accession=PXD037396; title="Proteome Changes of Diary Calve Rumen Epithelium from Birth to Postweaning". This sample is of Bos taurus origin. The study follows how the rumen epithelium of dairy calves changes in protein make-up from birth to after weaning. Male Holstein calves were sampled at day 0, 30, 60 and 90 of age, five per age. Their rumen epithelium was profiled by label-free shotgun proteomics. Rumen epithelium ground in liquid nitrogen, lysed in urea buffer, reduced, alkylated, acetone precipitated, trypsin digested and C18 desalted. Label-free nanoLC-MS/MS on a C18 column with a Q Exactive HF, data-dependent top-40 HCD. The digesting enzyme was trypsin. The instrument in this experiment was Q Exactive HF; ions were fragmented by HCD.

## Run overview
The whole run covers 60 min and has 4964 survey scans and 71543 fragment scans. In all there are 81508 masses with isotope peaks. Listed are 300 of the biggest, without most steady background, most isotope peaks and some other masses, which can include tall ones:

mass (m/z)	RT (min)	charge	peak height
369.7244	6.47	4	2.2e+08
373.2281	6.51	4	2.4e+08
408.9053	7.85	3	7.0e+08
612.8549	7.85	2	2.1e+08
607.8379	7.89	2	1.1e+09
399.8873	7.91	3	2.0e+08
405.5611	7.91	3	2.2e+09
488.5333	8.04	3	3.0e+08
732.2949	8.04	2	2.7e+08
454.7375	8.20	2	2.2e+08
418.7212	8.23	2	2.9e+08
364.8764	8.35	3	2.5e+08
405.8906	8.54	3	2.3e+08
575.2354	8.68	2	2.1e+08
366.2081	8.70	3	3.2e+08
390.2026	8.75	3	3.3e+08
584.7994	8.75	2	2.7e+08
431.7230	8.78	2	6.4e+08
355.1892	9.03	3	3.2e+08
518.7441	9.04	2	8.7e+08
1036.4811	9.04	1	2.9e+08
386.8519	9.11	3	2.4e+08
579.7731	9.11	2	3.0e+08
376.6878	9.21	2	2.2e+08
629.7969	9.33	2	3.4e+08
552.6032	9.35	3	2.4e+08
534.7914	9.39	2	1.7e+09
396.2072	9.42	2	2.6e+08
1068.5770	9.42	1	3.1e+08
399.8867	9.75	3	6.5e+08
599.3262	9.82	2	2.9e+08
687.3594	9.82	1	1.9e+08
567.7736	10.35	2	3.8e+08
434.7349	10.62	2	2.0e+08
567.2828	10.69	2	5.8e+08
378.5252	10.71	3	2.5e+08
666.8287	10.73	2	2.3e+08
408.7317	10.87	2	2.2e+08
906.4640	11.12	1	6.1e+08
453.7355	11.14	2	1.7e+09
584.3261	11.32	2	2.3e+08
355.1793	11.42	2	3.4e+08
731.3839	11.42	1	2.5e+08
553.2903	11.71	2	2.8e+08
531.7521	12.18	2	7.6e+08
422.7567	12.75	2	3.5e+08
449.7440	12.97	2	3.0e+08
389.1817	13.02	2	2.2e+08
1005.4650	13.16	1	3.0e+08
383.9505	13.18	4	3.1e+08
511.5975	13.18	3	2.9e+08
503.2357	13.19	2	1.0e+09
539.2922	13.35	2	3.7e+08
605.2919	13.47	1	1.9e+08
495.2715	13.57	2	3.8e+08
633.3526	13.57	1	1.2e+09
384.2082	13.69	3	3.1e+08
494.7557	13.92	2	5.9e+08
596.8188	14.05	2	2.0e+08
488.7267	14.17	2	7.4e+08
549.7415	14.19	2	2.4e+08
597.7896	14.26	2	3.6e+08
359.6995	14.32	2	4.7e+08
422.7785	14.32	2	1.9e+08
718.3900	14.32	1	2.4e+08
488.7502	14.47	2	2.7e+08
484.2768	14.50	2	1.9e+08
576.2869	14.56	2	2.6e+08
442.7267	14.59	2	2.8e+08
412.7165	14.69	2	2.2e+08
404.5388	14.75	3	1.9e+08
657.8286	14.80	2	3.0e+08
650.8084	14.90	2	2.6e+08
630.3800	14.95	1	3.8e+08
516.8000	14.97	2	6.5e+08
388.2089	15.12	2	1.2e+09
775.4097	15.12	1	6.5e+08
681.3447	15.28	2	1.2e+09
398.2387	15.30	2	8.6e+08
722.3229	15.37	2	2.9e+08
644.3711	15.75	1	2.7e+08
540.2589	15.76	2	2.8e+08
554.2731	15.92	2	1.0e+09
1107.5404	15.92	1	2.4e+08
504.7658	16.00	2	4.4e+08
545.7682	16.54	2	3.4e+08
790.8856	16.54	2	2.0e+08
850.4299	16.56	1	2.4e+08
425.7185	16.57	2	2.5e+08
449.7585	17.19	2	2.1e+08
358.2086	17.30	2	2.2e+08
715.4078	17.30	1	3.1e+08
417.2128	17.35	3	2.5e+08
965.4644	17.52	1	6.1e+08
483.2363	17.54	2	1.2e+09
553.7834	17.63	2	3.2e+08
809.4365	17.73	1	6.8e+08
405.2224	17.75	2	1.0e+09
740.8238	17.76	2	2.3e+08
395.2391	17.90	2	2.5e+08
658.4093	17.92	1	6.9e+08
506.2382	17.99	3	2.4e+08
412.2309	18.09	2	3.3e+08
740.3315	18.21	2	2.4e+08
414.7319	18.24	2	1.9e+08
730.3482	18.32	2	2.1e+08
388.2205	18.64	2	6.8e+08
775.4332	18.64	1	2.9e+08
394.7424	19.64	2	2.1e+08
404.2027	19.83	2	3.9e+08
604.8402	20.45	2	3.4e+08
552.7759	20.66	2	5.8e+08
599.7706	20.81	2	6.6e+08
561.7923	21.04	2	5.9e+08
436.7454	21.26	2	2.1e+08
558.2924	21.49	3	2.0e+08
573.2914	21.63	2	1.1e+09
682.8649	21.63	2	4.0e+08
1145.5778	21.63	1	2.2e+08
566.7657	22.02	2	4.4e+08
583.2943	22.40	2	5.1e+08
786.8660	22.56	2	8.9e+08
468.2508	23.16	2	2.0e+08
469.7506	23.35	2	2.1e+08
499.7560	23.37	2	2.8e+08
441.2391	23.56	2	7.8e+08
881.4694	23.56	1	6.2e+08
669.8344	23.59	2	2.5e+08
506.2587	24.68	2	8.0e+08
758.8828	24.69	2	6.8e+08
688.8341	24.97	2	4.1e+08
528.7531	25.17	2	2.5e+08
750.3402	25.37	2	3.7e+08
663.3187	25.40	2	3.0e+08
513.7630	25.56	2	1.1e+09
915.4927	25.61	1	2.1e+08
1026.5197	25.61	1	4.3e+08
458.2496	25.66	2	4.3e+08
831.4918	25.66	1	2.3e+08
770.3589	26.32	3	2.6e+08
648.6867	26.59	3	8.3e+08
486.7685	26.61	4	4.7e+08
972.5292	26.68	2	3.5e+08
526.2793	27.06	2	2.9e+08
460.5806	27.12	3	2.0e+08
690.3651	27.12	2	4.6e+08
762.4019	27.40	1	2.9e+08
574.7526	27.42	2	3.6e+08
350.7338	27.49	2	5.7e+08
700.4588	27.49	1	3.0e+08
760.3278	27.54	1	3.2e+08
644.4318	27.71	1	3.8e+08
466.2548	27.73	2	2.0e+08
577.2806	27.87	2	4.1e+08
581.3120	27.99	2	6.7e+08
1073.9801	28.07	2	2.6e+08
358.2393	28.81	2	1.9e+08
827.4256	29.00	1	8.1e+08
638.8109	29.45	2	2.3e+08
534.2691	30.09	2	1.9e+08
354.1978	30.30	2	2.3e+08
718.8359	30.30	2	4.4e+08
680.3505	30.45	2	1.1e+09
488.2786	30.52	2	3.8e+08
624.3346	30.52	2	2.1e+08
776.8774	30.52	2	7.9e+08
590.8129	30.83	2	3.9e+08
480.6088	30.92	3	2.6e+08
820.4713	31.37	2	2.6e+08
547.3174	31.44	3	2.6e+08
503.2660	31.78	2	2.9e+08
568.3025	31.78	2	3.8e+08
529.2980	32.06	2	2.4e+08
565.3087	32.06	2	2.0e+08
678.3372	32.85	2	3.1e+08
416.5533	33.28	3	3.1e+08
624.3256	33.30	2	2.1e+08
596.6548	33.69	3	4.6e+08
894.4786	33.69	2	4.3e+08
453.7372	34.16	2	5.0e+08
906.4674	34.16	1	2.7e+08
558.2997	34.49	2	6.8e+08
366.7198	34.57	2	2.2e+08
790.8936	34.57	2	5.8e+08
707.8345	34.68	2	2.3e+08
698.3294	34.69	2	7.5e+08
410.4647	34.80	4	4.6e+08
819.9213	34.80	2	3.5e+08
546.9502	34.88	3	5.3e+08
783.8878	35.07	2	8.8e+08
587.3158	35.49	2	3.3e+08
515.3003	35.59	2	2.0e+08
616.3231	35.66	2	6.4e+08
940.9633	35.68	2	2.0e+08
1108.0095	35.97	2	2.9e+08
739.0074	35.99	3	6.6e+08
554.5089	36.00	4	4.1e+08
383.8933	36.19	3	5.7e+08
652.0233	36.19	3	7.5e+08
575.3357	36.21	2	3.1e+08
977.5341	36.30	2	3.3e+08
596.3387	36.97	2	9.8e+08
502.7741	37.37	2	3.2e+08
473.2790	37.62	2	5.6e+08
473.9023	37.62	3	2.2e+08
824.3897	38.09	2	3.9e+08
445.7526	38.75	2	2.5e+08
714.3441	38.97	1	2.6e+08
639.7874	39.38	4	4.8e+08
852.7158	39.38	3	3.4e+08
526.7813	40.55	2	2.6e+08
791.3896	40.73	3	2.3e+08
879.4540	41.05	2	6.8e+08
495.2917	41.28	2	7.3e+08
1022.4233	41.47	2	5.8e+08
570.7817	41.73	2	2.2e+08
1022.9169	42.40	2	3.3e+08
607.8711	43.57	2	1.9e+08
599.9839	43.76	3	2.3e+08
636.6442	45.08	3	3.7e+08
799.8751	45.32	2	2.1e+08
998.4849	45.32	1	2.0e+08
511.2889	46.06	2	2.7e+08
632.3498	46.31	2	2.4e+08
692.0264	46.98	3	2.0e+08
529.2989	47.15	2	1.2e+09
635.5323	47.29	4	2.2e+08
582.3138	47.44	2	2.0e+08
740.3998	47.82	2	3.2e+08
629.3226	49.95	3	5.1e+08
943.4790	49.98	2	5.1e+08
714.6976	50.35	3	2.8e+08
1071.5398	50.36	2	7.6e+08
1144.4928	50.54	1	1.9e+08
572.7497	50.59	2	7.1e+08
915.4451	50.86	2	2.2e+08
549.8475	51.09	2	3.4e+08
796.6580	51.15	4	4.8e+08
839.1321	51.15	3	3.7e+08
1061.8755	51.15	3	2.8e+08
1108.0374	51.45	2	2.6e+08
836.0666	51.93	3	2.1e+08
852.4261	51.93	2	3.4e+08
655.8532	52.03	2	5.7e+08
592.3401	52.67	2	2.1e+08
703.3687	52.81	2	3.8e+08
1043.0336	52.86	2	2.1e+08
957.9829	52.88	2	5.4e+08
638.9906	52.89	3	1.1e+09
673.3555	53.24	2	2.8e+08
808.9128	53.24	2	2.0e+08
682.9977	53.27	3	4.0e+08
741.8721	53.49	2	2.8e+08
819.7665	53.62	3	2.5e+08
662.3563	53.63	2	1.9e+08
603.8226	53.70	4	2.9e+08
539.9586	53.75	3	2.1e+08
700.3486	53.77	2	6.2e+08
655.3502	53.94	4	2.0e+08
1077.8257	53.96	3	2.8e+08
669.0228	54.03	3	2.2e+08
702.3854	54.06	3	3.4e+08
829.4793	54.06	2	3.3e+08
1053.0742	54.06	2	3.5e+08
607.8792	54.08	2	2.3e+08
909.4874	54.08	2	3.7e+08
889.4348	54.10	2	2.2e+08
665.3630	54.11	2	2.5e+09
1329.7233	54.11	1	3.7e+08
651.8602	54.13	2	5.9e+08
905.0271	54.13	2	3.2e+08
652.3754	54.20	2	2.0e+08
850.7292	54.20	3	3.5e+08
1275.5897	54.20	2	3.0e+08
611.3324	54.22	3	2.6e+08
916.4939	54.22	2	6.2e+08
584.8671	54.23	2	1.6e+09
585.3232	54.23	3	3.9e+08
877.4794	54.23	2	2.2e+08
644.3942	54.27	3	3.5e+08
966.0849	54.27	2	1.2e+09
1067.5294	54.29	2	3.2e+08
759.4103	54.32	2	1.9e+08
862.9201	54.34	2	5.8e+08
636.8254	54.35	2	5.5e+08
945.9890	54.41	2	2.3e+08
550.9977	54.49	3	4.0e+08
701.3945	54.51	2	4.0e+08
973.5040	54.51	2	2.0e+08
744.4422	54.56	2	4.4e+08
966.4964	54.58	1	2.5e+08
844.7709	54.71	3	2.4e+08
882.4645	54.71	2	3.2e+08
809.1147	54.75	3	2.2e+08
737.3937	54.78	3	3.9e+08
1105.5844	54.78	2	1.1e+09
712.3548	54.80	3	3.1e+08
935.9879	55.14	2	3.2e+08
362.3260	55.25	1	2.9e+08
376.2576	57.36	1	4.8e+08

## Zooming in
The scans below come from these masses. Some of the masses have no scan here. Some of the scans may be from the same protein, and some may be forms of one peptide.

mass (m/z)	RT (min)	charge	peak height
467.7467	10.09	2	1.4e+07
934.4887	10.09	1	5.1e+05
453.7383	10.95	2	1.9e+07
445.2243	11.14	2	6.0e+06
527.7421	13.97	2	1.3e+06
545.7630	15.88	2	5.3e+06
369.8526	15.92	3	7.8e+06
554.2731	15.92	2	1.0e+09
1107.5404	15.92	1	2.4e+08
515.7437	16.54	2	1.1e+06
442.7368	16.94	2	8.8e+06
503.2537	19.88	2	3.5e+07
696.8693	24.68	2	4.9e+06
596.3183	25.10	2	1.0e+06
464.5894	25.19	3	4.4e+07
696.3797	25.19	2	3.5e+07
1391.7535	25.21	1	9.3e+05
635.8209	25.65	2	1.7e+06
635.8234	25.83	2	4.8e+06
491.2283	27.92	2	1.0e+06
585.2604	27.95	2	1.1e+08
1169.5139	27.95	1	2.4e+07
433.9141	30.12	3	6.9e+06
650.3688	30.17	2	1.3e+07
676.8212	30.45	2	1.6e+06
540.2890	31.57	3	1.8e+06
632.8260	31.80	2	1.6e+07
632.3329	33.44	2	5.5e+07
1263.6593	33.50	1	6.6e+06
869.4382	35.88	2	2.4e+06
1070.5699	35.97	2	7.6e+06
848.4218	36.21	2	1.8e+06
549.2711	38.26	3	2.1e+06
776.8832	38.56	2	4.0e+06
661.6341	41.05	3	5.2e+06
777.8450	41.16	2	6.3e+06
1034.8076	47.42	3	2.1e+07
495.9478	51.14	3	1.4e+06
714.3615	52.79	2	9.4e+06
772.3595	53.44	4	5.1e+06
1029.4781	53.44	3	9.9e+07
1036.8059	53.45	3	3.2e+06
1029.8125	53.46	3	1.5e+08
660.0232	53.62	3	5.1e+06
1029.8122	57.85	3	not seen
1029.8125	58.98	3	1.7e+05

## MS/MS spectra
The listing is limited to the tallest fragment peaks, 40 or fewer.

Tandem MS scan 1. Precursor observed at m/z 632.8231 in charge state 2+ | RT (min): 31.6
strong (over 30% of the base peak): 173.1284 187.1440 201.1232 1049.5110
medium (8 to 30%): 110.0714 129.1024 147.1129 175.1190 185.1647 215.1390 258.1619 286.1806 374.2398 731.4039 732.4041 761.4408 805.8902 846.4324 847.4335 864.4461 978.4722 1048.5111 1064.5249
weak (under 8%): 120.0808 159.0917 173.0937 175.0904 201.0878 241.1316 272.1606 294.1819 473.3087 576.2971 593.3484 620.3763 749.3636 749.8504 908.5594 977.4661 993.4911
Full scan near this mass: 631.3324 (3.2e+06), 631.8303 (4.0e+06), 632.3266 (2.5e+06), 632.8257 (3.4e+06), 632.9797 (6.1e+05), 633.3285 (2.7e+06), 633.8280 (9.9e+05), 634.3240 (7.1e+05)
Possible peptides: {"TVAEN[+0.9840]EFVNLK": "98%"}
Peak labels: 120.0808 (F immonium), 129.1024 (y1-H2O+), 147.1129 (y1+), 173.0937 (int(AE-CO)), 173.1284 (a2+), 201.0878 (int(AE)), 201.1232 (b2+), 272.1606 (b3+), 374.2398 (y3+), 473.3087 (y4+), 620.3763 (y5+), 731.4039 (y6-H2O+), 846.4324 (y7-H2O+), 864.4461 (y7+), 993.4911 (y8+), 1064.5249 (y9+)

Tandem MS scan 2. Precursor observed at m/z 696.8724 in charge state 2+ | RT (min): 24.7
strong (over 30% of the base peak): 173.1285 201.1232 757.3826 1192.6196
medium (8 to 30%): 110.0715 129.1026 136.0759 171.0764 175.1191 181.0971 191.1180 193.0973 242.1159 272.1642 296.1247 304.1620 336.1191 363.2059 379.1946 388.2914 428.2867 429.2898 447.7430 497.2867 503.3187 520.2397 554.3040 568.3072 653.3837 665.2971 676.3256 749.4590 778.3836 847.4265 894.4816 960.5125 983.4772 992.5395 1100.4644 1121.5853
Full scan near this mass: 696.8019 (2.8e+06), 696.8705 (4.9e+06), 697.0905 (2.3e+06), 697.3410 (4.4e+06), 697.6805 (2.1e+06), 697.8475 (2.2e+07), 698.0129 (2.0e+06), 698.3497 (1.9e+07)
Compared with scan 1, this peptide measures about 128.10 Da heavier. Shared peaks include scan 1's b2+. Moved by the same mass: scan 1's y7+ to 992.5395 (y8+ here), y8+ to 1121.5853 (y9+ here), y9+ to 1192.6196 (y10+ here).
Possible peptides: {"TVAENEFVN[+0.9840]LKK": "98%"}
Peak labels: 129.1026 (y1-H2O+), 173.1285 (a2+), 201.1232 (b2+), 388.2914 (y3+), 503.3187 (y4+), 749.4590 (y6+), 992.5395 (y8+), 1121.5853 (y9+), 1192.6196 (y10+)

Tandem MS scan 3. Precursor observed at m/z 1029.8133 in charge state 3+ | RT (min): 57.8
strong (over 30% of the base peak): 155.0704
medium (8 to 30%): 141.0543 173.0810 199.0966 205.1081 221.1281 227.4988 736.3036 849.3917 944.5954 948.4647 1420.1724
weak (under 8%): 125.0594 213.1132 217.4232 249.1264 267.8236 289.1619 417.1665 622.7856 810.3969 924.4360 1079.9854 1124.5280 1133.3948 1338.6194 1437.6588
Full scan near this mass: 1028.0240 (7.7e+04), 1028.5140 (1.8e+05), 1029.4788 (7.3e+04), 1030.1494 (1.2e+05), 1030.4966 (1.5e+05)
Possible peptides: {"TFYDAELAQMQTHISDTSVVLSMDNNR at M+1": "30%", "TFYDAELAQMQ[+0.9840]THISDTSVVLSMDNNR": "15%", "TFYDAELAQ[+0.9840]MQTHISDTSVVLSMDNNR": "15%"}
Peak labels, taking the likeliest candidate: 221.1281 (a2+), 249.1264 (b2+), 289.1619 (y2+), 736.3036 (y6+), 849.3917 (y7+), 948.4647 (y8+), 1079.9854 (y19-NH3++), 1437.6588 (y13+)

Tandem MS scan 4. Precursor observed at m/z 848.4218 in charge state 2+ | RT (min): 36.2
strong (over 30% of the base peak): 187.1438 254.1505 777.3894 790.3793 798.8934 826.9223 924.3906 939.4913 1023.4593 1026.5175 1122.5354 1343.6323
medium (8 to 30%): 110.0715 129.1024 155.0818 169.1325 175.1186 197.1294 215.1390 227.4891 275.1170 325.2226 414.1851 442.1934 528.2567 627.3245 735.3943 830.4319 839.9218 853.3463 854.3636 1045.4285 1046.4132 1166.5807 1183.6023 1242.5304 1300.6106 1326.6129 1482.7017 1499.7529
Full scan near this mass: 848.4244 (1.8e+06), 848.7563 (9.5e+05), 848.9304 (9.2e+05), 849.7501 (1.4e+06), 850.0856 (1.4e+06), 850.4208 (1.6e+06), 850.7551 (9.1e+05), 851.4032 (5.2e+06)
Possible peptides: {"VPGVC[+57.0215]R[+0.9840]SGFSSVSLSR": "90%"}
Peak labels: 155.0818 (int(PG)), 169.1325 (a2+), 175.1186 (y1+), 197.1294 (b2+), 254.1505 (b3+), 735.3943 (y7+), 790.3793 (y15-NH3++), 798.8934 (y15++), 839.9218 (precursor-NH3++), 939.4913 (y9+), 1026.5175 (y10+), 1166.5807 (y11-NH3+), 1183.6023 (y11+), 1326.6129 (y12-NH3+), 1343.6323 (y12+), 1482.7017 (y14-NH3+), 1499.7529 (y14+)

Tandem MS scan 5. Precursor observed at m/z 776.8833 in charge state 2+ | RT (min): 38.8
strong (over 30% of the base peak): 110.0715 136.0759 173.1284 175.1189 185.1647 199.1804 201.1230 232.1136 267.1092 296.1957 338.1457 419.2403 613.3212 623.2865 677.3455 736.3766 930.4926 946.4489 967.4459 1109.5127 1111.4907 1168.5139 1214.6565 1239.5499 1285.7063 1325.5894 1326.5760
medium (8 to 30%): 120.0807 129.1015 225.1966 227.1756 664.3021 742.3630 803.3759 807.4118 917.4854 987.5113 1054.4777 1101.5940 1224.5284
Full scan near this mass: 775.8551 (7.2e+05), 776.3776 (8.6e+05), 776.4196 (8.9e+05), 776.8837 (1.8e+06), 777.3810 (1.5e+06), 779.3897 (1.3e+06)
Possible peptides: {"ISIAGGSC[+57.0215]AIGGGYGGR": "99%"}
Peak labels: 136.0759 (Y immonium), 173.1284 (a2+), 175.1189 (y1+), 201.1230 (b2+), 296.1957 (b3-H2O+), 623.2865 (y7+), 736.3766 (y8+), 807.4118 (y9+), 967.4459 (y10+), 987.5113 (b11+), 1054.4777 (y11+), 1111.4907 (y12+), 1168.5139 (y13+), 1239.5499 (y14+)

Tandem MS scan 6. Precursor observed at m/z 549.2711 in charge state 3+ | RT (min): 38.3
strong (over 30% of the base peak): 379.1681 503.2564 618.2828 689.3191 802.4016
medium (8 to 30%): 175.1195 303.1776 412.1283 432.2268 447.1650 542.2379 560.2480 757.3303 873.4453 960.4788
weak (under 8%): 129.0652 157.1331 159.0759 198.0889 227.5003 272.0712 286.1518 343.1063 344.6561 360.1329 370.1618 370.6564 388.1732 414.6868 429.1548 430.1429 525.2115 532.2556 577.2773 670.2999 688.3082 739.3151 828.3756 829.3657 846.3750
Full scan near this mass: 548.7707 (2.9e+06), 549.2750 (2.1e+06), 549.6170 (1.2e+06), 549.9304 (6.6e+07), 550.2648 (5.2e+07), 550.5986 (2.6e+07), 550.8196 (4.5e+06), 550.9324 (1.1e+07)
Possible peptides: {"QC[+57.0215]ATLQAAIADAEQR": "99%"}
Peak labels: 175.1195 (y1+), 272.0712 (b2-NH3+), 286.1518 (y2-NH3+), 303.1776 (y2+), 343.1063 (b3-NH3+), 360.1329 (b3+), 503.2564 (y4+), 618.2828 (y5+), 689.3191 (y6+), 802.4016 (y7+), 873.4453 (y8+)

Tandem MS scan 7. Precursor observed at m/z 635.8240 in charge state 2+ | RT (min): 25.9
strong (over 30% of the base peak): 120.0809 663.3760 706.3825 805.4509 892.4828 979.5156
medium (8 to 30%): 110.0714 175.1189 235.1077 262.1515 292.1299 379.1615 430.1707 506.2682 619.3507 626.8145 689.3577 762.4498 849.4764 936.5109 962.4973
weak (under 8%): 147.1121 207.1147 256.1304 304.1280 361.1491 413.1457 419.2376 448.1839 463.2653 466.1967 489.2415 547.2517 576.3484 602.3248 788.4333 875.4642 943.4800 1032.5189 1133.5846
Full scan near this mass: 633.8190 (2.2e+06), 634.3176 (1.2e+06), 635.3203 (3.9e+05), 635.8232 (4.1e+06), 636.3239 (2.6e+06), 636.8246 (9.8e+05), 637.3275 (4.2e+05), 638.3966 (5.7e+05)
Possible peptides: {"SGFSSVSLSR[+0.9840]SR": "90%"}
Peak labels: 120.0809 (F immonium), 175.1189 (y1+), 207.1147 (int(FS-CO)), 235.1077 (int(FS)), 262.1515 (y2+), 292.1299 (b3+), 361.1491 (b4-H2O+), 379.1615 (b4+), 419.2376 (y3+), 448.1839 (b5-H2O+), 466.1967 (b5+), 489.2415 (y4-NH3+), 506.2682 (y4+), 547.2517 (b6-H2O+), 602.3248 (y5-NH3+), 619.3507 (y5+), 626.8145 (precursor-H2O++), 689.3577 (y6-NH3+), 706.3825 (y6+), 788.4333 (y7-NH3+), 805.4509 (y7+), 875.4642 (y8-NH3+), 892.4828 (y8+), 962.4973 (y9-NH3+), 979.5156 (y9+)

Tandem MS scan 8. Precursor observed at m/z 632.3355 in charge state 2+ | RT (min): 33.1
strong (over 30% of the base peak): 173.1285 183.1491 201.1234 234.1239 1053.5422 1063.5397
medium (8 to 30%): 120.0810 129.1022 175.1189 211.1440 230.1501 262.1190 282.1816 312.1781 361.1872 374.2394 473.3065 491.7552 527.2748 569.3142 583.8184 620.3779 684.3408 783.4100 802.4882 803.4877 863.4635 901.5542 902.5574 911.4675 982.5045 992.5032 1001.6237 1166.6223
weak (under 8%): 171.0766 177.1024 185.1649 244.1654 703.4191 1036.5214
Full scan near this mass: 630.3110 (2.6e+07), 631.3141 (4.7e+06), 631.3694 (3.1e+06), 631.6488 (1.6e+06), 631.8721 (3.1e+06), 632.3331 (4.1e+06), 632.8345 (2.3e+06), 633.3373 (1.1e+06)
Against scan 1, the neutral mass is about 0.98 Da lighter. Recurring here: scan 1's b2+, y3+, y4+ and y5+. Moved by the same mass: that scan's y7+ to 863.4635, y8+ to 992.5032, y9+ to 1063.5397.
Possible peptides: {"TVAENEFVNLK": "99%"}
Peak labels: 120.0810 (F immonium), 129.1022 (y1-H2O+), 173.1285 (a2+), 201.1234 (b2+), 244.1654 (a3+), 374.2394 (y3+), 473.3065 (y4+), 620.3779 (y5+), 863.4635 (y7+), 992.5032 (y8+), 1063.5397 (y9+)
Likely interfering peptide: NFVVVMVTKPK, 2+, precursor 631.37. Ions: 262.1190 (b2+), 361.1872 (b3+), 703.4191 (y6+), 802.4882 (y7+), 901.5542 (y8+)

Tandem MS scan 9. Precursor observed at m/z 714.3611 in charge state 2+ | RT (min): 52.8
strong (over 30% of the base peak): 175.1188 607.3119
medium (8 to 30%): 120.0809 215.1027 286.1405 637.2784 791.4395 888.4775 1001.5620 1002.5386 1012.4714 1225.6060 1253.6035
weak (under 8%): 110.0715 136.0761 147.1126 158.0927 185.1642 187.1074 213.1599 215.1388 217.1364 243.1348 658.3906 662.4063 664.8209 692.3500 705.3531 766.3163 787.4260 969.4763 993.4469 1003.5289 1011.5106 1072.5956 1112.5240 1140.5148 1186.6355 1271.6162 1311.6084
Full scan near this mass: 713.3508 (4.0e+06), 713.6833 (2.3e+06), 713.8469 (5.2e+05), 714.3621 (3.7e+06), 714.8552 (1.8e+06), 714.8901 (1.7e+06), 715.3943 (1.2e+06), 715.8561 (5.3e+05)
Possible peptides: {"VDALTDEINFLR plus a sodium ion in place of a proton (+21.982 Da), site not determined": "90%"}
Peak labels: 120.0809 (F immonium), 158.0927 (y1-NH3+), 175.1188 (y1+), 187.1074 (a2+), 215.1027 (b2+), 215.1388 (int(LT)), 243.1348 (int(EI)), 286.1405 (b3+), 607.3119 (y10++), 637.2784 (b6+), 664.8209 (y11++), 705.3531 (precursor-H2O++), 766.3163 (b7+), 791.4395 (y6+), 993.4469 (b9+), 1012.4714 (y8-NH3+), 1112.5240 (a10+), 1140.5148 (b10+), 1225.6060 (a11+), 1253.6035 (b11+), 1311.6084 (y11-NH3+)

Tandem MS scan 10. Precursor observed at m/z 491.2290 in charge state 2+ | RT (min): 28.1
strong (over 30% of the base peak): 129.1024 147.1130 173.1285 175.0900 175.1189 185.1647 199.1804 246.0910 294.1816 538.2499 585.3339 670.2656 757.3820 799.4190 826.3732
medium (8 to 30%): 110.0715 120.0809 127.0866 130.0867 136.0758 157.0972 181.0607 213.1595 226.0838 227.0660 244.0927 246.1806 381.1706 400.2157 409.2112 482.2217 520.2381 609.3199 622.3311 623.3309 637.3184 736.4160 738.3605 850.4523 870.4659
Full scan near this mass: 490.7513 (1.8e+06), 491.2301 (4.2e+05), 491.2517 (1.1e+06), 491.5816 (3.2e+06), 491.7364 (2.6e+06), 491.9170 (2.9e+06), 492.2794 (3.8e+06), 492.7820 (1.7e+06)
Possible peptides: {"QDTVEDFK": "99%"}
Peak labels: 120.0809 (F immonium), 129.1024 (y1-H2O+), 130.0867 (y1-NH3+), 147.1130 (y1+), 226.0838 (b2-H2O+), 227.0660 (b2-NH3+), 244.0927 (b2+), 294.1816 (y2+), 409.2112 (y3+), 482.2217 (precursor-H2O++), 520.2381 (y4-H2O+), 538.2499 (y4+), 637.3184 (y5+), 670.2656 (b6-H2O+), 738.3605 (y6+)

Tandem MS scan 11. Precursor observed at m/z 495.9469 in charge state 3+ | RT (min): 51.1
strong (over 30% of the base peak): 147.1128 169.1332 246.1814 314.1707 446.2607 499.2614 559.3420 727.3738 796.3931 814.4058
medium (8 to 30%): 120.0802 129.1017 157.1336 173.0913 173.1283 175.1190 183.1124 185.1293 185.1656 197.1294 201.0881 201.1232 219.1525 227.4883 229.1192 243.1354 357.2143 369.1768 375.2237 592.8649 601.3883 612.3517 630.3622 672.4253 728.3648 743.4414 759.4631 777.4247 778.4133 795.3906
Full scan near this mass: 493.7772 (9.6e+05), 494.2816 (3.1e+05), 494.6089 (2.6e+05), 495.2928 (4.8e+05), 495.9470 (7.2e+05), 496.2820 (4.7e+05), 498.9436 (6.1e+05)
Possible peptides: {"RNLDLDSIIAEVK": "99%"}
Peak labels: 129.1017 (y1-H2O+), 147.1128 (y1+), 157.1336 (int(IA-CO)), 173.0913 (int(AE-CO)), 173.1283 (int(SI-CO)), 183.1124 (int(SI-H2O)), 185.1293 (int(IA)), 201.0881 (int(AE)), 201.1232 (int(SI)), 229.1192 (int(LD)), 246.1814 (y2+), 314.1707 (int(IAE)), 357.2143 (y3-H2O+), 375.2237 (y3+), 446.2607 (y4+), 499.2614 (b4+), 559.3420 (y5+), 612.3517 (b5+), 672.4253 (y6+), 727.3738 (b6+), 759.4631 (y7+), 796.3931 (b7-H2O+), 814.4058 (b7+)

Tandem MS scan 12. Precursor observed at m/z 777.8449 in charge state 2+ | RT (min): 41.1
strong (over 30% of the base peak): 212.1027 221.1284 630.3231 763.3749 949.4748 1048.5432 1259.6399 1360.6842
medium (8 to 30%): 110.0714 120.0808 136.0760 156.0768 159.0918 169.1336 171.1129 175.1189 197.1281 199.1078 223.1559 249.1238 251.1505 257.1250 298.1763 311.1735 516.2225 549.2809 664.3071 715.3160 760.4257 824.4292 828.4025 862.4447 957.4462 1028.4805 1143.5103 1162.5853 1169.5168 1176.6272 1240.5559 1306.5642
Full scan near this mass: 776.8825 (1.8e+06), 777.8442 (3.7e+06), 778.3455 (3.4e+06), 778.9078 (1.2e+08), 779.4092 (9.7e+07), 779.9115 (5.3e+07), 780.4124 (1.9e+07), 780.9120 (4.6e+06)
Possible peptides: {"TFYDAELAQMQTH": "99%"}
Peak labels: 110.0714 (H immonium), 120.0808 (F immonium), 136.0760 (Y immonium), 156.0768 (y1+), 221.1284 (a2+), 249.1238 (b2+), 257.1250 (y2+), 516.2225 (y4+), 715.3160 (y6+), 828.4025 (y7+), 957.4462 (y8+), 1028.4805 (y9+), 1143.5103 (y10+), 1306.5642 (y11+)

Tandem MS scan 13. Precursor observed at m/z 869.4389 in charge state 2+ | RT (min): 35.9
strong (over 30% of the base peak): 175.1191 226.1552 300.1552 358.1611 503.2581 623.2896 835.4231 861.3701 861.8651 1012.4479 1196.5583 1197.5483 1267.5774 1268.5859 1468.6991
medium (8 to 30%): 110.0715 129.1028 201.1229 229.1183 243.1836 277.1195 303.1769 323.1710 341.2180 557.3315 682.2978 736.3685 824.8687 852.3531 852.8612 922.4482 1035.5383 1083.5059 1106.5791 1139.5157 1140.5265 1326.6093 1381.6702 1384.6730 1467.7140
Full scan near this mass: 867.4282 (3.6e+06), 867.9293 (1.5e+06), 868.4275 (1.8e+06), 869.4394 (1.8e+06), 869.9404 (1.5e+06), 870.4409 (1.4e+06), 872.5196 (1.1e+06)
Possible peptides: {"RISIAGGSC[+57.0215]VIGGGYGGR at M+1": "90%"}
Peak labels: 175.1191 (y1+), 623.2896 (y7+), 736.3685 (y8+), 1139.5157 (y12+), 1140.5265 (y12+ iso1), 1196.5583 (y13+), 1267.5774 (y14+), 1268.5859 (y14+ iso1), 1467.7140 (y16+)

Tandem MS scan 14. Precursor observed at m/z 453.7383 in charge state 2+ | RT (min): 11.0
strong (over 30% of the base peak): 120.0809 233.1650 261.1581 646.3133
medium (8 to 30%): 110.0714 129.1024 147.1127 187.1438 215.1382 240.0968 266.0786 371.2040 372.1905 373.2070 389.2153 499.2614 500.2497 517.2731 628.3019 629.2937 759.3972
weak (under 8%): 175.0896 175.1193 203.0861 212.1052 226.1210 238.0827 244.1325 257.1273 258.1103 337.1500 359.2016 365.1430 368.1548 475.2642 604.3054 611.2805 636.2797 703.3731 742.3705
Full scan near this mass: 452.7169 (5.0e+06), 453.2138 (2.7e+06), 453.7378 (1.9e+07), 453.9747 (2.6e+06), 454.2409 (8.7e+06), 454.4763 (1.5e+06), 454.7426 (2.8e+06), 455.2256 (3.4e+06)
Possible peptides: {"FLEQQNK": "99%"}
Peak labels: 120.0809 (F immonium), 129.1024 (y1-H2O+), 147.1127 (y1+), 233.1650 (a2+), 240.0968 (int(EQ-H2O)), 244.1325 (y2-NH3+), 258.1103 (int(EQ)), 261.1581 (b2+), 371.2040 (y6-H2O++), 372.1905 (b3-H2O+), 389.2153 (y3+), 499.2614 (y4-H2O+), 500.2497 (b4-H2O+), 517.2731 (y4+), 628.3019 (b5-H2O+), 629.2937 (b5-NH3+), 646.3133 (b5+), 742.3705 (y6-NH3+), 759.3972 (y6+)

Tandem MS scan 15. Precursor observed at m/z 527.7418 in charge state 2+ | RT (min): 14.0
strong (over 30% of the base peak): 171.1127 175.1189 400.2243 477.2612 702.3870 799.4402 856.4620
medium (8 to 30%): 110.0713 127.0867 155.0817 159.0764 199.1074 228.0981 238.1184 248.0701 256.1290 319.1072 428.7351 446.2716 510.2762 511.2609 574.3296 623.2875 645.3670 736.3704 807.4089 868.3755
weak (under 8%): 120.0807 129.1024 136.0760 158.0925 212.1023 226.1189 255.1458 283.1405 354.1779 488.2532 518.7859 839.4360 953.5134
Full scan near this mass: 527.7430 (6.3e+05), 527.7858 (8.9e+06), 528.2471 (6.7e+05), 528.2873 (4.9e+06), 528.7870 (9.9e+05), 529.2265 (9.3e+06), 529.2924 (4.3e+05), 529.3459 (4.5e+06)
Relative to scan 5, the neutral mass is about 498.28 Da lighter. The peaks in common include that scan's y1+, y7+, y8+ and y9+.
Possible peptides: {"SC[+57.0215]AIGGGYGGR": "75%"}
Peak labels: 136.0760 (Y immonium), 158.0925 (y1-NH3+), 175.1189 (y1+), 248.0701 (b2+), 319.1072 (b3+), 623.2875 (y7+), 736.3704 (y8+), 807.4089 (y9+)

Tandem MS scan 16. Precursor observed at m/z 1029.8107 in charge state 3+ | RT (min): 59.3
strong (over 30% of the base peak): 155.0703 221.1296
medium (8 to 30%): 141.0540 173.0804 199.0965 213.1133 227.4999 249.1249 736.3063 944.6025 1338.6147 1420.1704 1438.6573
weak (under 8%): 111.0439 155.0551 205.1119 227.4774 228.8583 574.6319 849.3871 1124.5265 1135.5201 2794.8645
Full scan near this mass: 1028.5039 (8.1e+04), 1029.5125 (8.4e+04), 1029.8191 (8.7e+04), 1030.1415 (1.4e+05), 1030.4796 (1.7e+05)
Possible peptides: no reliable match

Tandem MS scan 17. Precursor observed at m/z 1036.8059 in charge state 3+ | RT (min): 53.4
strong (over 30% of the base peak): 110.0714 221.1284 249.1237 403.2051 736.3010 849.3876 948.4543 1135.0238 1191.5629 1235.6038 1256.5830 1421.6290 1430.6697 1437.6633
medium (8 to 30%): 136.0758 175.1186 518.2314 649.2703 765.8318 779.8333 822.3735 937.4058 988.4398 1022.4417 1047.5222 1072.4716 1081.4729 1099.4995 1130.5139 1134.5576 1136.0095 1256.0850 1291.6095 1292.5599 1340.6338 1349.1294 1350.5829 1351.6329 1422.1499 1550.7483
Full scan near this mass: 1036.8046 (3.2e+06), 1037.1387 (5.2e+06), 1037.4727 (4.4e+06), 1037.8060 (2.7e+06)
Possible peptides: unidentified

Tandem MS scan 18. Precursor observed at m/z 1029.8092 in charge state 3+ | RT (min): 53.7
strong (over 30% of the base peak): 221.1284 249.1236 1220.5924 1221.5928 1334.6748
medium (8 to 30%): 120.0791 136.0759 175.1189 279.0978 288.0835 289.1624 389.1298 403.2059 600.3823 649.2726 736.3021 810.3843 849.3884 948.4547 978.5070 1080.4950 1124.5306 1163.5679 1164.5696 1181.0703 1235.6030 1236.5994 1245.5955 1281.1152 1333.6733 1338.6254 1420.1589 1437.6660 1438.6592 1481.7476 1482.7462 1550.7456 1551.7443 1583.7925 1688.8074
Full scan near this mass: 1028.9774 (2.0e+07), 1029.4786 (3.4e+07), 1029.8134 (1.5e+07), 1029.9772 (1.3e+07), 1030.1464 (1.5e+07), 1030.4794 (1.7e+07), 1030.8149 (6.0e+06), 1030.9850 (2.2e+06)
Possible peptides: {"TFYDAELAQMQ[+0.9840]THISDTSVVLSMDNNR": "45%", "TFYDAELAQ[+0.9840]MQTHISDTSVVLSMDNNR": "40%"}
The site of the modification is ambiguous.
Peak labels, taking the likeliest candidate: 120.0791 (F immonium), 136.0759 (Y immonium), 175.1189 (y1+), 221.1284 (a2+), 249.1236 (b2+), 279.0978 (int(YD)), 289.1624 (y2+), 403.2059 (y3+), 649.2726 (y5+), 736.3021 (y6+), 849.3884 (y7+), 948.4547 (y8+), 1080.4950 (y19-NH3++), 1124.5306 (y20++), 1181.0703 (y21++), 1235.6030 (y11+), 1236.5994 (y22-H2O++), 1245.5955 (y22++), 1281.1152 (y23++), 1338.6254 (y24++), 1420.1589 (y25++), 1437.6660 (y13+), 1438.6592 (y13+ iso1), 1550.7456 (y14+), 1551.7443 (y14+ iso1)

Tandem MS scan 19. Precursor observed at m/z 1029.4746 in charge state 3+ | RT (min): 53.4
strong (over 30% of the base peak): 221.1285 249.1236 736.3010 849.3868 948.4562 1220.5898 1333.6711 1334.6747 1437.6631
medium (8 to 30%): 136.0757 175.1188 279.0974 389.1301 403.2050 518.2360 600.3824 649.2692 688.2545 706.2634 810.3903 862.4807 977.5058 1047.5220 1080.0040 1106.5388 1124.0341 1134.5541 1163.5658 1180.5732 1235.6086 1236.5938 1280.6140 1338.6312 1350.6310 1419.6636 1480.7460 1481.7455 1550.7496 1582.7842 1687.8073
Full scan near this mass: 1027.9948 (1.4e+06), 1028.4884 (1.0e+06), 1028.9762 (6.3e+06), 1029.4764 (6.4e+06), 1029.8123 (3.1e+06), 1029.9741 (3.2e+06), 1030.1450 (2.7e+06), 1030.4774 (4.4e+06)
Possible peptides: {"TFYDAELAQMQTHISDTSVVLSMDNNR": "99%"}
Peak labels: 136.0757 (Y immonium), 175.1188 (y1+), 221.1285 (a2+), 249.1236 (b2+), 279.0974 (int(YD)), 403.2050 (y3+), 518.2360 (y4+), 649.2692 (y5+), 736.3010 (y6+), 849.3868 (y7+), 948.4562 (y8+), 1047.5220 (y9+), 1080.0040 (y19-NH3++), 1124.0341 (y20++), 1134.5541 (y10+), 1180.5732 (y21++), 1235.6086 (y11+), 1236.5938 (y22-NH3++), 1280.6140 (y23++), 1350.6310 (y12+), 1419.6636 (y25++), 1437.6631 (y13+), 1550.7496 (y14+), 1687.8073 (y15+)
Likely interfering peptide: STNGDTFLGGEDFDQALLR, 2+, precursor 1028.48. Ions: 600.3824 (y5+), 862.4807 (y7+), 977.5058 (y8+), 1163.5658 (y10+), 1220.5898 (y11+), 1333.6711 (y12+), 1480.7460 (y13+)

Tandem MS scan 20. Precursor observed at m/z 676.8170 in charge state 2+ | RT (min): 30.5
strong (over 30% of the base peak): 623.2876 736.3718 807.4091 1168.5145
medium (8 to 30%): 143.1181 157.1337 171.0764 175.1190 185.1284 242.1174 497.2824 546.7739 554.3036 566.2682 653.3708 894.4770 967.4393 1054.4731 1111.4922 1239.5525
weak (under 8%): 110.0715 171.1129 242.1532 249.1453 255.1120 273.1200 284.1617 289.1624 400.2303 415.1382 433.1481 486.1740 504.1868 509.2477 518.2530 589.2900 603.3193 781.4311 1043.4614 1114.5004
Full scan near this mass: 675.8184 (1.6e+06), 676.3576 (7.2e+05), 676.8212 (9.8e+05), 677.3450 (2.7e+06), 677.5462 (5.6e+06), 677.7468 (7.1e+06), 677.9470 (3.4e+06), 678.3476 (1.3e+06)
Relative to scan 5, this peptide measures about 200.13 Da lighter. Recurring here: scan 5's y7+, y8+, y9+, y10+, y11+, y12+, y13+ and y14+.
Possible peptides: {"IAGGSC[+57.0215]AIGGGYGGR": "99%"}
Peak labels: 143.1181 (int(IG-CO)), 157.1337 (a2+), 171.1129 (int(IG)), 175.1190 (y1+), 185.1284 (b2+), 242.1532 (b3+), 273.1200 (int(AGGS)), 289.1624 (y3+), 509.2477 (y5+), 566.2682 (y6+), 623.2876 (y7+), 736.3718 (y8+), 807.4091 (y9+), 967.4393 (y10+), 1054.4731 (y11+), 1111.4922 (y12+), 1168.5145 (y13+), 1239.5525 (y14+)

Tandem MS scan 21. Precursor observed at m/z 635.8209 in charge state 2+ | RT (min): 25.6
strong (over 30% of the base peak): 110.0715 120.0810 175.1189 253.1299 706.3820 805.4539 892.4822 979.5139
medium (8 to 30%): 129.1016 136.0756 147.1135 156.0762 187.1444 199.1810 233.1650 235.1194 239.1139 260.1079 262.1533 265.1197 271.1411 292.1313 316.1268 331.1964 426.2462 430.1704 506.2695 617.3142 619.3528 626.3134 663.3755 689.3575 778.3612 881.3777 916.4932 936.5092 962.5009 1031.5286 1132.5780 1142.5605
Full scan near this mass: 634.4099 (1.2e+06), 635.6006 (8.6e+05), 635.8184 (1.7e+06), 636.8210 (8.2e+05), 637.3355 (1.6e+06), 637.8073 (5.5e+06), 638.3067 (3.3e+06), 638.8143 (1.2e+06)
Same precursor as scan 7 and at about the same time. The peaks in common include that scan's y1+, y2+, y4+, y5+, y6+, y7+, y8+ and y9+.
Possible peptides: {"SGFSSVSLSR[+0.9840]SR": "90%"}
Peak labels: 120.0810 (F immonium), 175.1189 (y1+), 262.1533 (y2+), 292.1313 (b3+), 506.2695 (y4+), 619.3528 (y5+), 689.3575 (y6-NH3+), 706.3820 (y6+), 805.4539 (y7+), 892.4822 (y8+), 962.5009 (y9-NH3+), 979.5139 (y9+)

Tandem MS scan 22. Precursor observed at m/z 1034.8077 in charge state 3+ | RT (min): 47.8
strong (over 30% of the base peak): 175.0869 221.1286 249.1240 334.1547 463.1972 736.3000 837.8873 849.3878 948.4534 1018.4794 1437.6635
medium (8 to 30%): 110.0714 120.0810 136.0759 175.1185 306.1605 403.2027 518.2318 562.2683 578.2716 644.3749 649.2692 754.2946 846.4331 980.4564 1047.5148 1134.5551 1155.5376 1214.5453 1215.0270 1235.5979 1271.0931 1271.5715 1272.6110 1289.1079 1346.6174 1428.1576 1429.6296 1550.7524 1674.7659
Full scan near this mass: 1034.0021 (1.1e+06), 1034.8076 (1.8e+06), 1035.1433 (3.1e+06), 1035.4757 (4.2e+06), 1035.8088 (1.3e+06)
Possible peptides: {"FWEVISDEHGIDPTGTYHGDSDLQLDR": "75%"}
Peak labels: 110.0714 (H immonium), 120.0810 (F immonium), 136.0759 (Y immonium), 175.1185 (y1+), 306.1605 (a2+), 334.1547 (b2+), 463.1972 (b3+), 562.2683 (b4+), 578.2716 (y10++), 644.3749 (y5+), 837.8873 (y15++), 846.4331 (y7+), 980.4564 (y18++), 1018.4794 (y9+), 1155.5376 (y10+), 1214.5453 (y22++), 1271.0931 (y23++), 1674.7659 (y15+)

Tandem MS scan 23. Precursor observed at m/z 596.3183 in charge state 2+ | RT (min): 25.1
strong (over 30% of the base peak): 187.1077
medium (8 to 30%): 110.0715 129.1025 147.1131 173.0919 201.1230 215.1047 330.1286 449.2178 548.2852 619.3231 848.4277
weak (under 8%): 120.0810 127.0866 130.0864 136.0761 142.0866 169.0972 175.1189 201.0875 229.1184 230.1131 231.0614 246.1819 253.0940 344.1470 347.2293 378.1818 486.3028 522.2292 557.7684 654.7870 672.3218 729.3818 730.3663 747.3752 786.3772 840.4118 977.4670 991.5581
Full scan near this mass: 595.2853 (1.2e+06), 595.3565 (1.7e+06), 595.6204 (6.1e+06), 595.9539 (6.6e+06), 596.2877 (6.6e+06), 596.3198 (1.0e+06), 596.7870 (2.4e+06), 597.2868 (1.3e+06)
Possible peptides: {"AENEFVNLKK": "45%", "TAGASLVAQM[+15.9949]VK": "10%"}
Different peptides fit this precursor.
Peak labels, taking the likeliest candidate: 120.0810 (F immonium), 129.1025 (y1-H2O+), 130.0864 (y1-NH3+), 147.1131 (y1+), 173.0919 (a2+), 201.0875 (b2+), 991.5581 (y8+)

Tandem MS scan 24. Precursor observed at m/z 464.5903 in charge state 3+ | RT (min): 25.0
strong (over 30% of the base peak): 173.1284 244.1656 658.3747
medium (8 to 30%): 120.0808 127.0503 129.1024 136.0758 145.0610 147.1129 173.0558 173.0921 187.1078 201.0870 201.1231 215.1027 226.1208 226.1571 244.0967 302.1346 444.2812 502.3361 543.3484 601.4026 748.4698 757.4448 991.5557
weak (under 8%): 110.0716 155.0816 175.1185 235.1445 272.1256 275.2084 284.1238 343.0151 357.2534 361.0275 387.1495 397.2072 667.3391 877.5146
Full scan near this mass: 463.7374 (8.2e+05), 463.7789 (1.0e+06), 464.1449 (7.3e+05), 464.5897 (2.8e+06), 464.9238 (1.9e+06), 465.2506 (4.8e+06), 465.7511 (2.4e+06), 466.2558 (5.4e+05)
Relative to scan 2, this peptide measures about 0.98 Da lighter. Recurring here: scan 2's b2+. Moved by the same mass: scan 2's y4+ to 502.3361, y6+ to 748.4698, y8+ to 991.5557.
Possible peptides: {"TVAENEFVNLKK": "99%"}
Peak labels: 120.0808 (F immonium), 129.1024 (y1-H2O+), 147.1129 (y1+), 173.0921 (int(AE-CO)), 173.1284 (a2+), 201.0870 (int(AE)), 201.1231 (b2+), 244.1656 (a3+), 275.2084 (y2+), 502.3361 (y4+), 601.4026 (y5+), 748.4698 (y6+), 877.5146 (y7+), 991.5557 (y8+)

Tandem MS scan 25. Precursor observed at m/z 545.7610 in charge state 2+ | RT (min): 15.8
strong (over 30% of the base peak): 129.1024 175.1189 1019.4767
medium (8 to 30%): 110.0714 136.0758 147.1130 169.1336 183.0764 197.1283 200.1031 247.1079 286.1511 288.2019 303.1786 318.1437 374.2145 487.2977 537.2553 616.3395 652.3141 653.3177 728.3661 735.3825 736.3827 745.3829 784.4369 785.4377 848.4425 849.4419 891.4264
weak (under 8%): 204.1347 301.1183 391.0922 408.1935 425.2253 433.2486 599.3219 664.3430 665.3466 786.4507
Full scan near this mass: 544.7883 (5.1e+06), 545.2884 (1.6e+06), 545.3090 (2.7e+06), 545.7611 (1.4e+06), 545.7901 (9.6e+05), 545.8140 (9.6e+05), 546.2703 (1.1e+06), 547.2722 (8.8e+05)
Possible peptides: unknown

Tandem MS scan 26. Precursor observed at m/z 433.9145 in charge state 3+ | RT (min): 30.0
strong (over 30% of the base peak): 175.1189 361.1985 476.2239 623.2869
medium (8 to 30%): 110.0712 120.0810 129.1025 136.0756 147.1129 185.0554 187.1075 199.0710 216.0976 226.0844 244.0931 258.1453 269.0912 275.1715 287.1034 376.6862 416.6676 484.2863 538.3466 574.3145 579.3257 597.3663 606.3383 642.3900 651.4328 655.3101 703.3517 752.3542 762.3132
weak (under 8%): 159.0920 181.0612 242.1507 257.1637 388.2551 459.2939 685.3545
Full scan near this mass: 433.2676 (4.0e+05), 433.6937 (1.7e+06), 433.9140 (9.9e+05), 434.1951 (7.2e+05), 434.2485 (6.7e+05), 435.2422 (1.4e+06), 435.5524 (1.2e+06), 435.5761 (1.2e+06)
Possible peptides: {"NKLAGLEDALQK": "99%"}
Peak labels: 129.1025 (y1-H2O+), 147.1129 (y1+), 258.1453 (y2-NH3+), 275.1715 (y2+), 388.2551 (y3+), 459.2939 (y4+), 484.2863 (b5+), 574.3145 (y5+), 597.3663 (b6+), 685.3545 (y6-H2O+), 703.3517 (y6+)

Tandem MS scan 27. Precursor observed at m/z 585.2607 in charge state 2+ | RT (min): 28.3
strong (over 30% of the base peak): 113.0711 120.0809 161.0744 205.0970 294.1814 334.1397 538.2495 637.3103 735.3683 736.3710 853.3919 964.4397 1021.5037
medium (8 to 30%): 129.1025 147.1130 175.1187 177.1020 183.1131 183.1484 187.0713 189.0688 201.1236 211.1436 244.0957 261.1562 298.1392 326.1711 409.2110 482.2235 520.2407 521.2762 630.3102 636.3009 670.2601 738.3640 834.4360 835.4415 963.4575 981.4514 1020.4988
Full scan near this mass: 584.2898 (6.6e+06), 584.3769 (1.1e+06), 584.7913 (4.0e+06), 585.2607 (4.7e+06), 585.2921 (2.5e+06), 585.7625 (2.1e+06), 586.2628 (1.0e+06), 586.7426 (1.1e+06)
Against scan 10, the neutral mass is about 188.06 Da heavier. The peaks in common include scan 10's y1+, y2+, y3+, y4+, y5+ and y6+.
Possible peptides: {"GMQDTVEDFK": "99%"}
Peak labels: 120.0809 (F immonium), 129.1025 (y1-H2O+), 147.1130 (y1+), 161.0744 (a2+), 183.1131 (int(TV-H2O)), 189.0688 (b2+), 201.1236 (int(TV)), 294.1814 (y2+), 409.2110 (y3+), 482.2235 (y8-H2O++), 520.2407 (y4-H2O+), 538.2495 (y4+), 637.3103 (y5+), 738.3640 (y6+), 853.3919 (y7+), 981.4514 (y8+)

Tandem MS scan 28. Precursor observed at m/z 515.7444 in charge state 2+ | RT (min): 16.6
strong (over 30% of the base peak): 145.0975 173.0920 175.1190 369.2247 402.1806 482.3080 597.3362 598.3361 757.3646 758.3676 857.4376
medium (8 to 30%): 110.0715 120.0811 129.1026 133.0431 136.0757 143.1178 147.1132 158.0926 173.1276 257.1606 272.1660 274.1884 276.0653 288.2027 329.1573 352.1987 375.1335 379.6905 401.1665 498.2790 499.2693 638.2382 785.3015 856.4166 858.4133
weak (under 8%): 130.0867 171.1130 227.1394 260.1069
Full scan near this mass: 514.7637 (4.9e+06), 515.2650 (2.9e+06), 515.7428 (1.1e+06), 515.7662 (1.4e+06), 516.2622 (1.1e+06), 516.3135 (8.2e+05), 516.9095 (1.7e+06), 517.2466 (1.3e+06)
Possible peptides: {"TAAENEFVK and a sodium ion in place of a proton (+21.982 Da), position not fixed by the fragments": "90%"}
Peak labels: 120.0811 (F immonium), 129.1026 (y1-H2O+), 130.0867 (y1-NH3+), 145.0975 (a2+), 147.1132 (y1+), 173.0920 (b2+), 638.2382 (b6+), 785.3015 (b7+), 858.4133 (y7+)

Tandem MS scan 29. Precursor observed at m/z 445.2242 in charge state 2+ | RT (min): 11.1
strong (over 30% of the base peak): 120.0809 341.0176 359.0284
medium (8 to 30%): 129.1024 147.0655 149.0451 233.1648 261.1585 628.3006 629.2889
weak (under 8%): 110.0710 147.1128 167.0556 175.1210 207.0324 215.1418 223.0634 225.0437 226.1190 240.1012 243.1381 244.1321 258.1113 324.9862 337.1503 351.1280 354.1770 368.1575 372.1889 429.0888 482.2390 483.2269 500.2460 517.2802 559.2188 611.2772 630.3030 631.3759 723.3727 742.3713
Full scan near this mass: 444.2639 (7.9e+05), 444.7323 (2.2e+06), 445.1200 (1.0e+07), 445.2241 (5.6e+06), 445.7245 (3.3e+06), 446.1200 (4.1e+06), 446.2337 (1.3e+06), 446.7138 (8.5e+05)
Against scan 14, the neutral mass is about 17.03 Da lighter. Shared peaks include scan 14's b2+ and y1+. Shifted by that mass: scan 14's y3+ to 372.1889, y4+ to 500.2460, y6+ to 742.3713.
Possible peptides: {"FLEQQN[-17.0265]K": "70%"}
Peak labels: 120.0809 (F immonium), 129.1024 (y1-H2O+), 147.1128 (y1+), 226.1190 (y2-H2O+), 233.1648 (a2+), 244.1321 (y2+), 261.1585 (b2+), 354.1770 (y3-H2O+), 372.1889 (y3+), 482.2390 (y4-H2O+), 483.2269 (y4-NH3+), 500.2460 (y4+), 611.2772 (y5-H2O+), 628.3006 (b5-H2O+), 629.2889 (y5+), 742.3713 (y6+)

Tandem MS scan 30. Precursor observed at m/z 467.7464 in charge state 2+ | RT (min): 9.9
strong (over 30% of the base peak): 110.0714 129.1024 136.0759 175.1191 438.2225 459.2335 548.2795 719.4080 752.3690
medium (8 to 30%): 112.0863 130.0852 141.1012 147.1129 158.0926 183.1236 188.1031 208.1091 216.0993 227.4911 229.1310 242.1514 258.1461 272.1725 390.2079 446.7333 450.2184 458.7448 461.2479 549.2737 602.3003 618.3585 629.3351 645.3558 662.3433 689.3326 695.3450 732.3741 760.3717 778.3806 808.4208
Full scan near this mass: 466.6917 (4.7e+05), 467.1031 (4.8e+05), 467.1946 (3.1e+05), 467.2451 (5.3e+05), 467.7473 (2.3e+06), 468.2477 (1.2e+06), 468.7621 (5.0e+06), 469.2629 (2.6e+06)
Possible peptides: {"[+26.0157]-RGFSAGSAR": "90%"}
Peak labels: 112.0863 (R-NH3 immonium), 158.0926 (y1-NH3+), 175.1191 (y1+), 183.1236 (b1+), 216.0993 (int(SAG)), 229.1310 (y2-NH3+), 390.2079 (y4+), 458.7448 (precursor-H2O++), 459.2335 (precursor-NH3++), 461.2479 (y5+), 548.2795 (y6+), 602.3003 (b6+), 689.3326 (b7+), 695.3450 (y7+), 732.3741 (a8+), 752.3690 (y8+), 760.3717 (b8+)

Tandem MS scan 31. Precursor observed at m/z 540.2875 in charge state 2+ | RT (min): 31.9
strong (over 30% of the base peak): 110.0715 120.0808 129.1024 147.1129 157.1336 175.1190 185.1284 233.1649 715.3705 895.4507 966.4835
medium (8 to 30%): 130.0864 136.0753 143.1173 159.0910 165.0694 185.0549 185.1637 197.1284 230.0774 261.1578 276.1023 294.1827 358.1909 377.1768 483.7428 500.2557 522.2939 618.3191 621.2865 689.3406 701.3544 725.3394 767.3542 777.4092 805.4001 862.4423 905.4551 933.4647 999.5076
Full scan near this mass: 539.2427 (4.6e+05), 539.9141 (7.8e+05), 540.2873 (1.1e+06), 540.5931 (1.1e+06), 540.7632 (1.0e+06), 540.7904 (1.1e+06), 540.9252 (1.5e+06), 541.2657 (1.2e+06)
Possible peptides: {"LAGLEDALQK + a sodium ion in place of a proton (+21.982 Da) (site open)": "90%"}
Peak labels: 129.1024 (y1-H2O+), 130.0864 (y1-NH3+), 147.1129 (y1+), 157.1336 (a2+), 185.1284 (b2+), 483.7428 (y9++), 621.2865 (b6+), 725.3394 (y6+), 777.4092 (a8+), 805.4001 (b8+), 895.4507 (y8+), 933.4647 (b9+), 966.4835 (y9+)

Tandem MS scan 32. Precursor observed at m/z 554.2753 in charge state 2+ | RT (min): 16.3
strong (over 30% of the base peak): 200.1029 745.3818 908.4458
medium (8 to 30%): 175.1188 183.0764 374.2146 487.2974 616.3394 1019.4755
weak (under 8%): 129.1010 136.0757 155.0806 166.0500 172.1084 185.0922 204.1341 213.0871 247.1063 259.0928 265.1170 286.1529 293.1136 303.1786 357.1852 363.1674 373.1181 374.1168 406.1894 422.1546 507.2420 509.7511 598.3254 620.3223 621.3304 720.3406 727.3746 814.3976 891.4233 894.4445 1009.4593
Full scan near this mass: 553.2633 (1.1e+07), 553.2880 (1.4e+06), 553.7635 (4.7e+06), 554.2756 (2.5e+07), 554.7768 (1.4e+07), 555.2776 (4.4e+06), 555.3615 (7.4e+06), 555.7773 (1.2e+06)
Possible peptides: {"AQYEEIAQR": "99%"}
Peak labels: 136.0757 (Y immonium), 172.1084 (a2+), 175.1188 (y1+), 183.0764 (b2-NH3+), 200.1029 (b2+), 259.0928 (int(EE)), 265.1170 (int(YE-CO)), 286.1529 (y2-NH3+), 293.1136 (int(YE)), 303.1786 (y2+), 357.1852 (y3-NH3+), 363.1674 (b3+), 374.2146 (y3+), 422.1546 (int(YEE)), 487.2974 (y4+), 509.7511 (y8-H2O++), 598.3254 (y5-H2O+), 616.3394 (y5+), 727.3746 (y6-H2O+), 745.3818 (y6+), 891.4233 (y7-NH3+), 908.4458 (y7+), 1019.4755 (y8-NH3+)

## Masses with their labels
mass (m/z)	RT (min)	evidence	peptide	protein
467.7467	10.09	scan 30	[+26.0157]-RGFSAGSAR	a variant or close relative of KRT6A
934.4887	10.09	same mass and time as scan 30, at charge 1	[+26.0157]-RGFSAGSAR	a variant or close relative of KRT6A
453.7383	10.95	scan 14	FLEQQNK	KRT6A (or a close relative)
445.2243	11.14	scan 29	FLEQQN[-17.0265]K (uncertain)	KRT6A (or a close relative), if the peptide is right
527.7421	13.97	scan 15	SC[+57.0215]AIGGGYGGR (uncertain)	KRT6A, if the peptide is right
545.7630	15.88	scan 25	not assigned	-
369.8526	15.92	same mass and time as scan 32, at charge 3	AQYEEIAQR	KRT6A
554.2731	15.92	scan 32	AQYEEIAQR	KRT6A
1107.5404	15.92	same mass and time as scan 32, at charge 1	AQYEEIAQR	KRT6A
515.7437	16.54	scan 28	TAAENEFVK plus a sodium ion in place of a proton (+21.982 Da), site not determined	a variant or close relative of KRT6A
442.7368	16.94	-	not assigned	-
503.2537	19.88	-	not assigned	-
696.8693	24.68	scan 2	TVAENEFVN[+0.9840]LKK	KRT6A
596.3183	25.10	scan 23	AENEFVNLKK (only a guess)	KRT6A, if the peptide is right
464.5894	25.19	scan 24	TVAENEFVNLKK	KRT6A
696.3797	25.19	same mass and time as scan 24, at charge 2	TVAENEFVNLKK	KRT6A
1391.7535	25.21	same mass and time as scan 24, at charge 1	TVAENEFVNLKK	KRT6A
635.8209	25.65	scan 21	SGFSSVSLSR[+0.9840]SR	KRT6A
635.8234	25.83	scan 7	SGFSSVSLSR[+0.9840]SR	KRT6A
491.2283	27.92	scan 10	QDTVEDFK	KRT6A
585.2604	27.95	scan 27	GMQDTVEDFK	KRT6A
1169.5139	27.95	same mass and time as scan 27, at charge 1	GMQDTVEDFK	KRT6A
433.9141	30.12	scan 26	NKLAGLEDALQK	a variant or close relative of KRT6A
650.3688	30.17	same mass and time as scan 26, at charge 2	NKLAGLEDALQK	a variant or close relative of KRT6A
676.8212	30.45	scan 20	IAGGSC[+57.0215]AIGGGYGGR	KRT6A
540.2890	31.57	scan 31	LAGLEDALQK and a sodium ion in place of a proton (+21.982 Da), position not fixed by the fragments	a variant or close relative of KRT6A
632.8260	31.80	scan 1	TVAEN[+0.9840]EFVNLK	KRT6A
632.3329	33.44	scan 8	TVAENEFVNLK	KRT6A
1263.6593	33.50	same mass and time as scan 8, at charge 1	TVAENEFVNLK	KRT6A
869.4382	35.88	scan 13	RISIAGGSC[+57.0215]VIGGGYGGR at M+1	a variant or close relative of KRT6A
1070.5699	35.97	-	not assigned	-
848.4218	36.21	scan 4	VPGVC[+57.0215]R[+0.9840]SGFSSVSLSR	KRT6A
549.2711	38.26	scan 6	QC[+57.0215]ATLQAAIADAEQR	a variant or close relative of KRT6A
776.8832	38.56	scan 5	ISIAGGSC[+57.0215]AIGGGYGGR	KRT6A
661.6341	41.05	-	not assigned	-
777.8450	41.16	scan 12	TFYDAELAQMQTH	KRT6A
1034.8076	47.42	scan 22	FWEVISDEHGIDPTGTYHGDSDLQLDR (uncertain)	TUBB5, if the peptide is right
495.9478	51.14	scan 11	RNLDLDSIIAEVK	KRT6A
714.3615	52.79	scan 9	VDALTDEINFLR, carrying a sodium ion in place of a proton (+21.982 Da) at an undetermined site	KRT6A
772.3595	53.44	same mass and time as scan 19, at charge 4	TFYDAELAQMQTHISDTSVVLSMDNNR	KRT6A
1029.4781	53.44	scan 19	TFYDAELAQMQTHISDTSVVLSMDNNR	KRT6A
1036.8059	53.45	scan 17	not assigned	-
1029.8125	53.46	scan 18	TFYDAELAQMQ[+0.9840]THISDTSVVLSMDNNR (site uncertain)	KRT6A
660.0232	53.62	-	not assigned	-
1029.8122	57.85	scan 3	TFYDAELAQMQTHISDTSVVLSMDNNR at M+1 (only a guess)	KRT6A, if the peptide is right
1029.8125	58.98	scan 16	not assigned	-

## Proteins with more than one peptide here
- Scans 1, 2, 4, 5, 6, 7, 8, 9, 10, 11, 12, 13, 14, 18, 19, 20, 21, 24, 26, 27, 28, 30, 31 and 32: 20 peptides of KRT6A protein (KRT6A, A4FV94) or of its close relatives. Scans 3, 15, 23 and 29 may belong here too.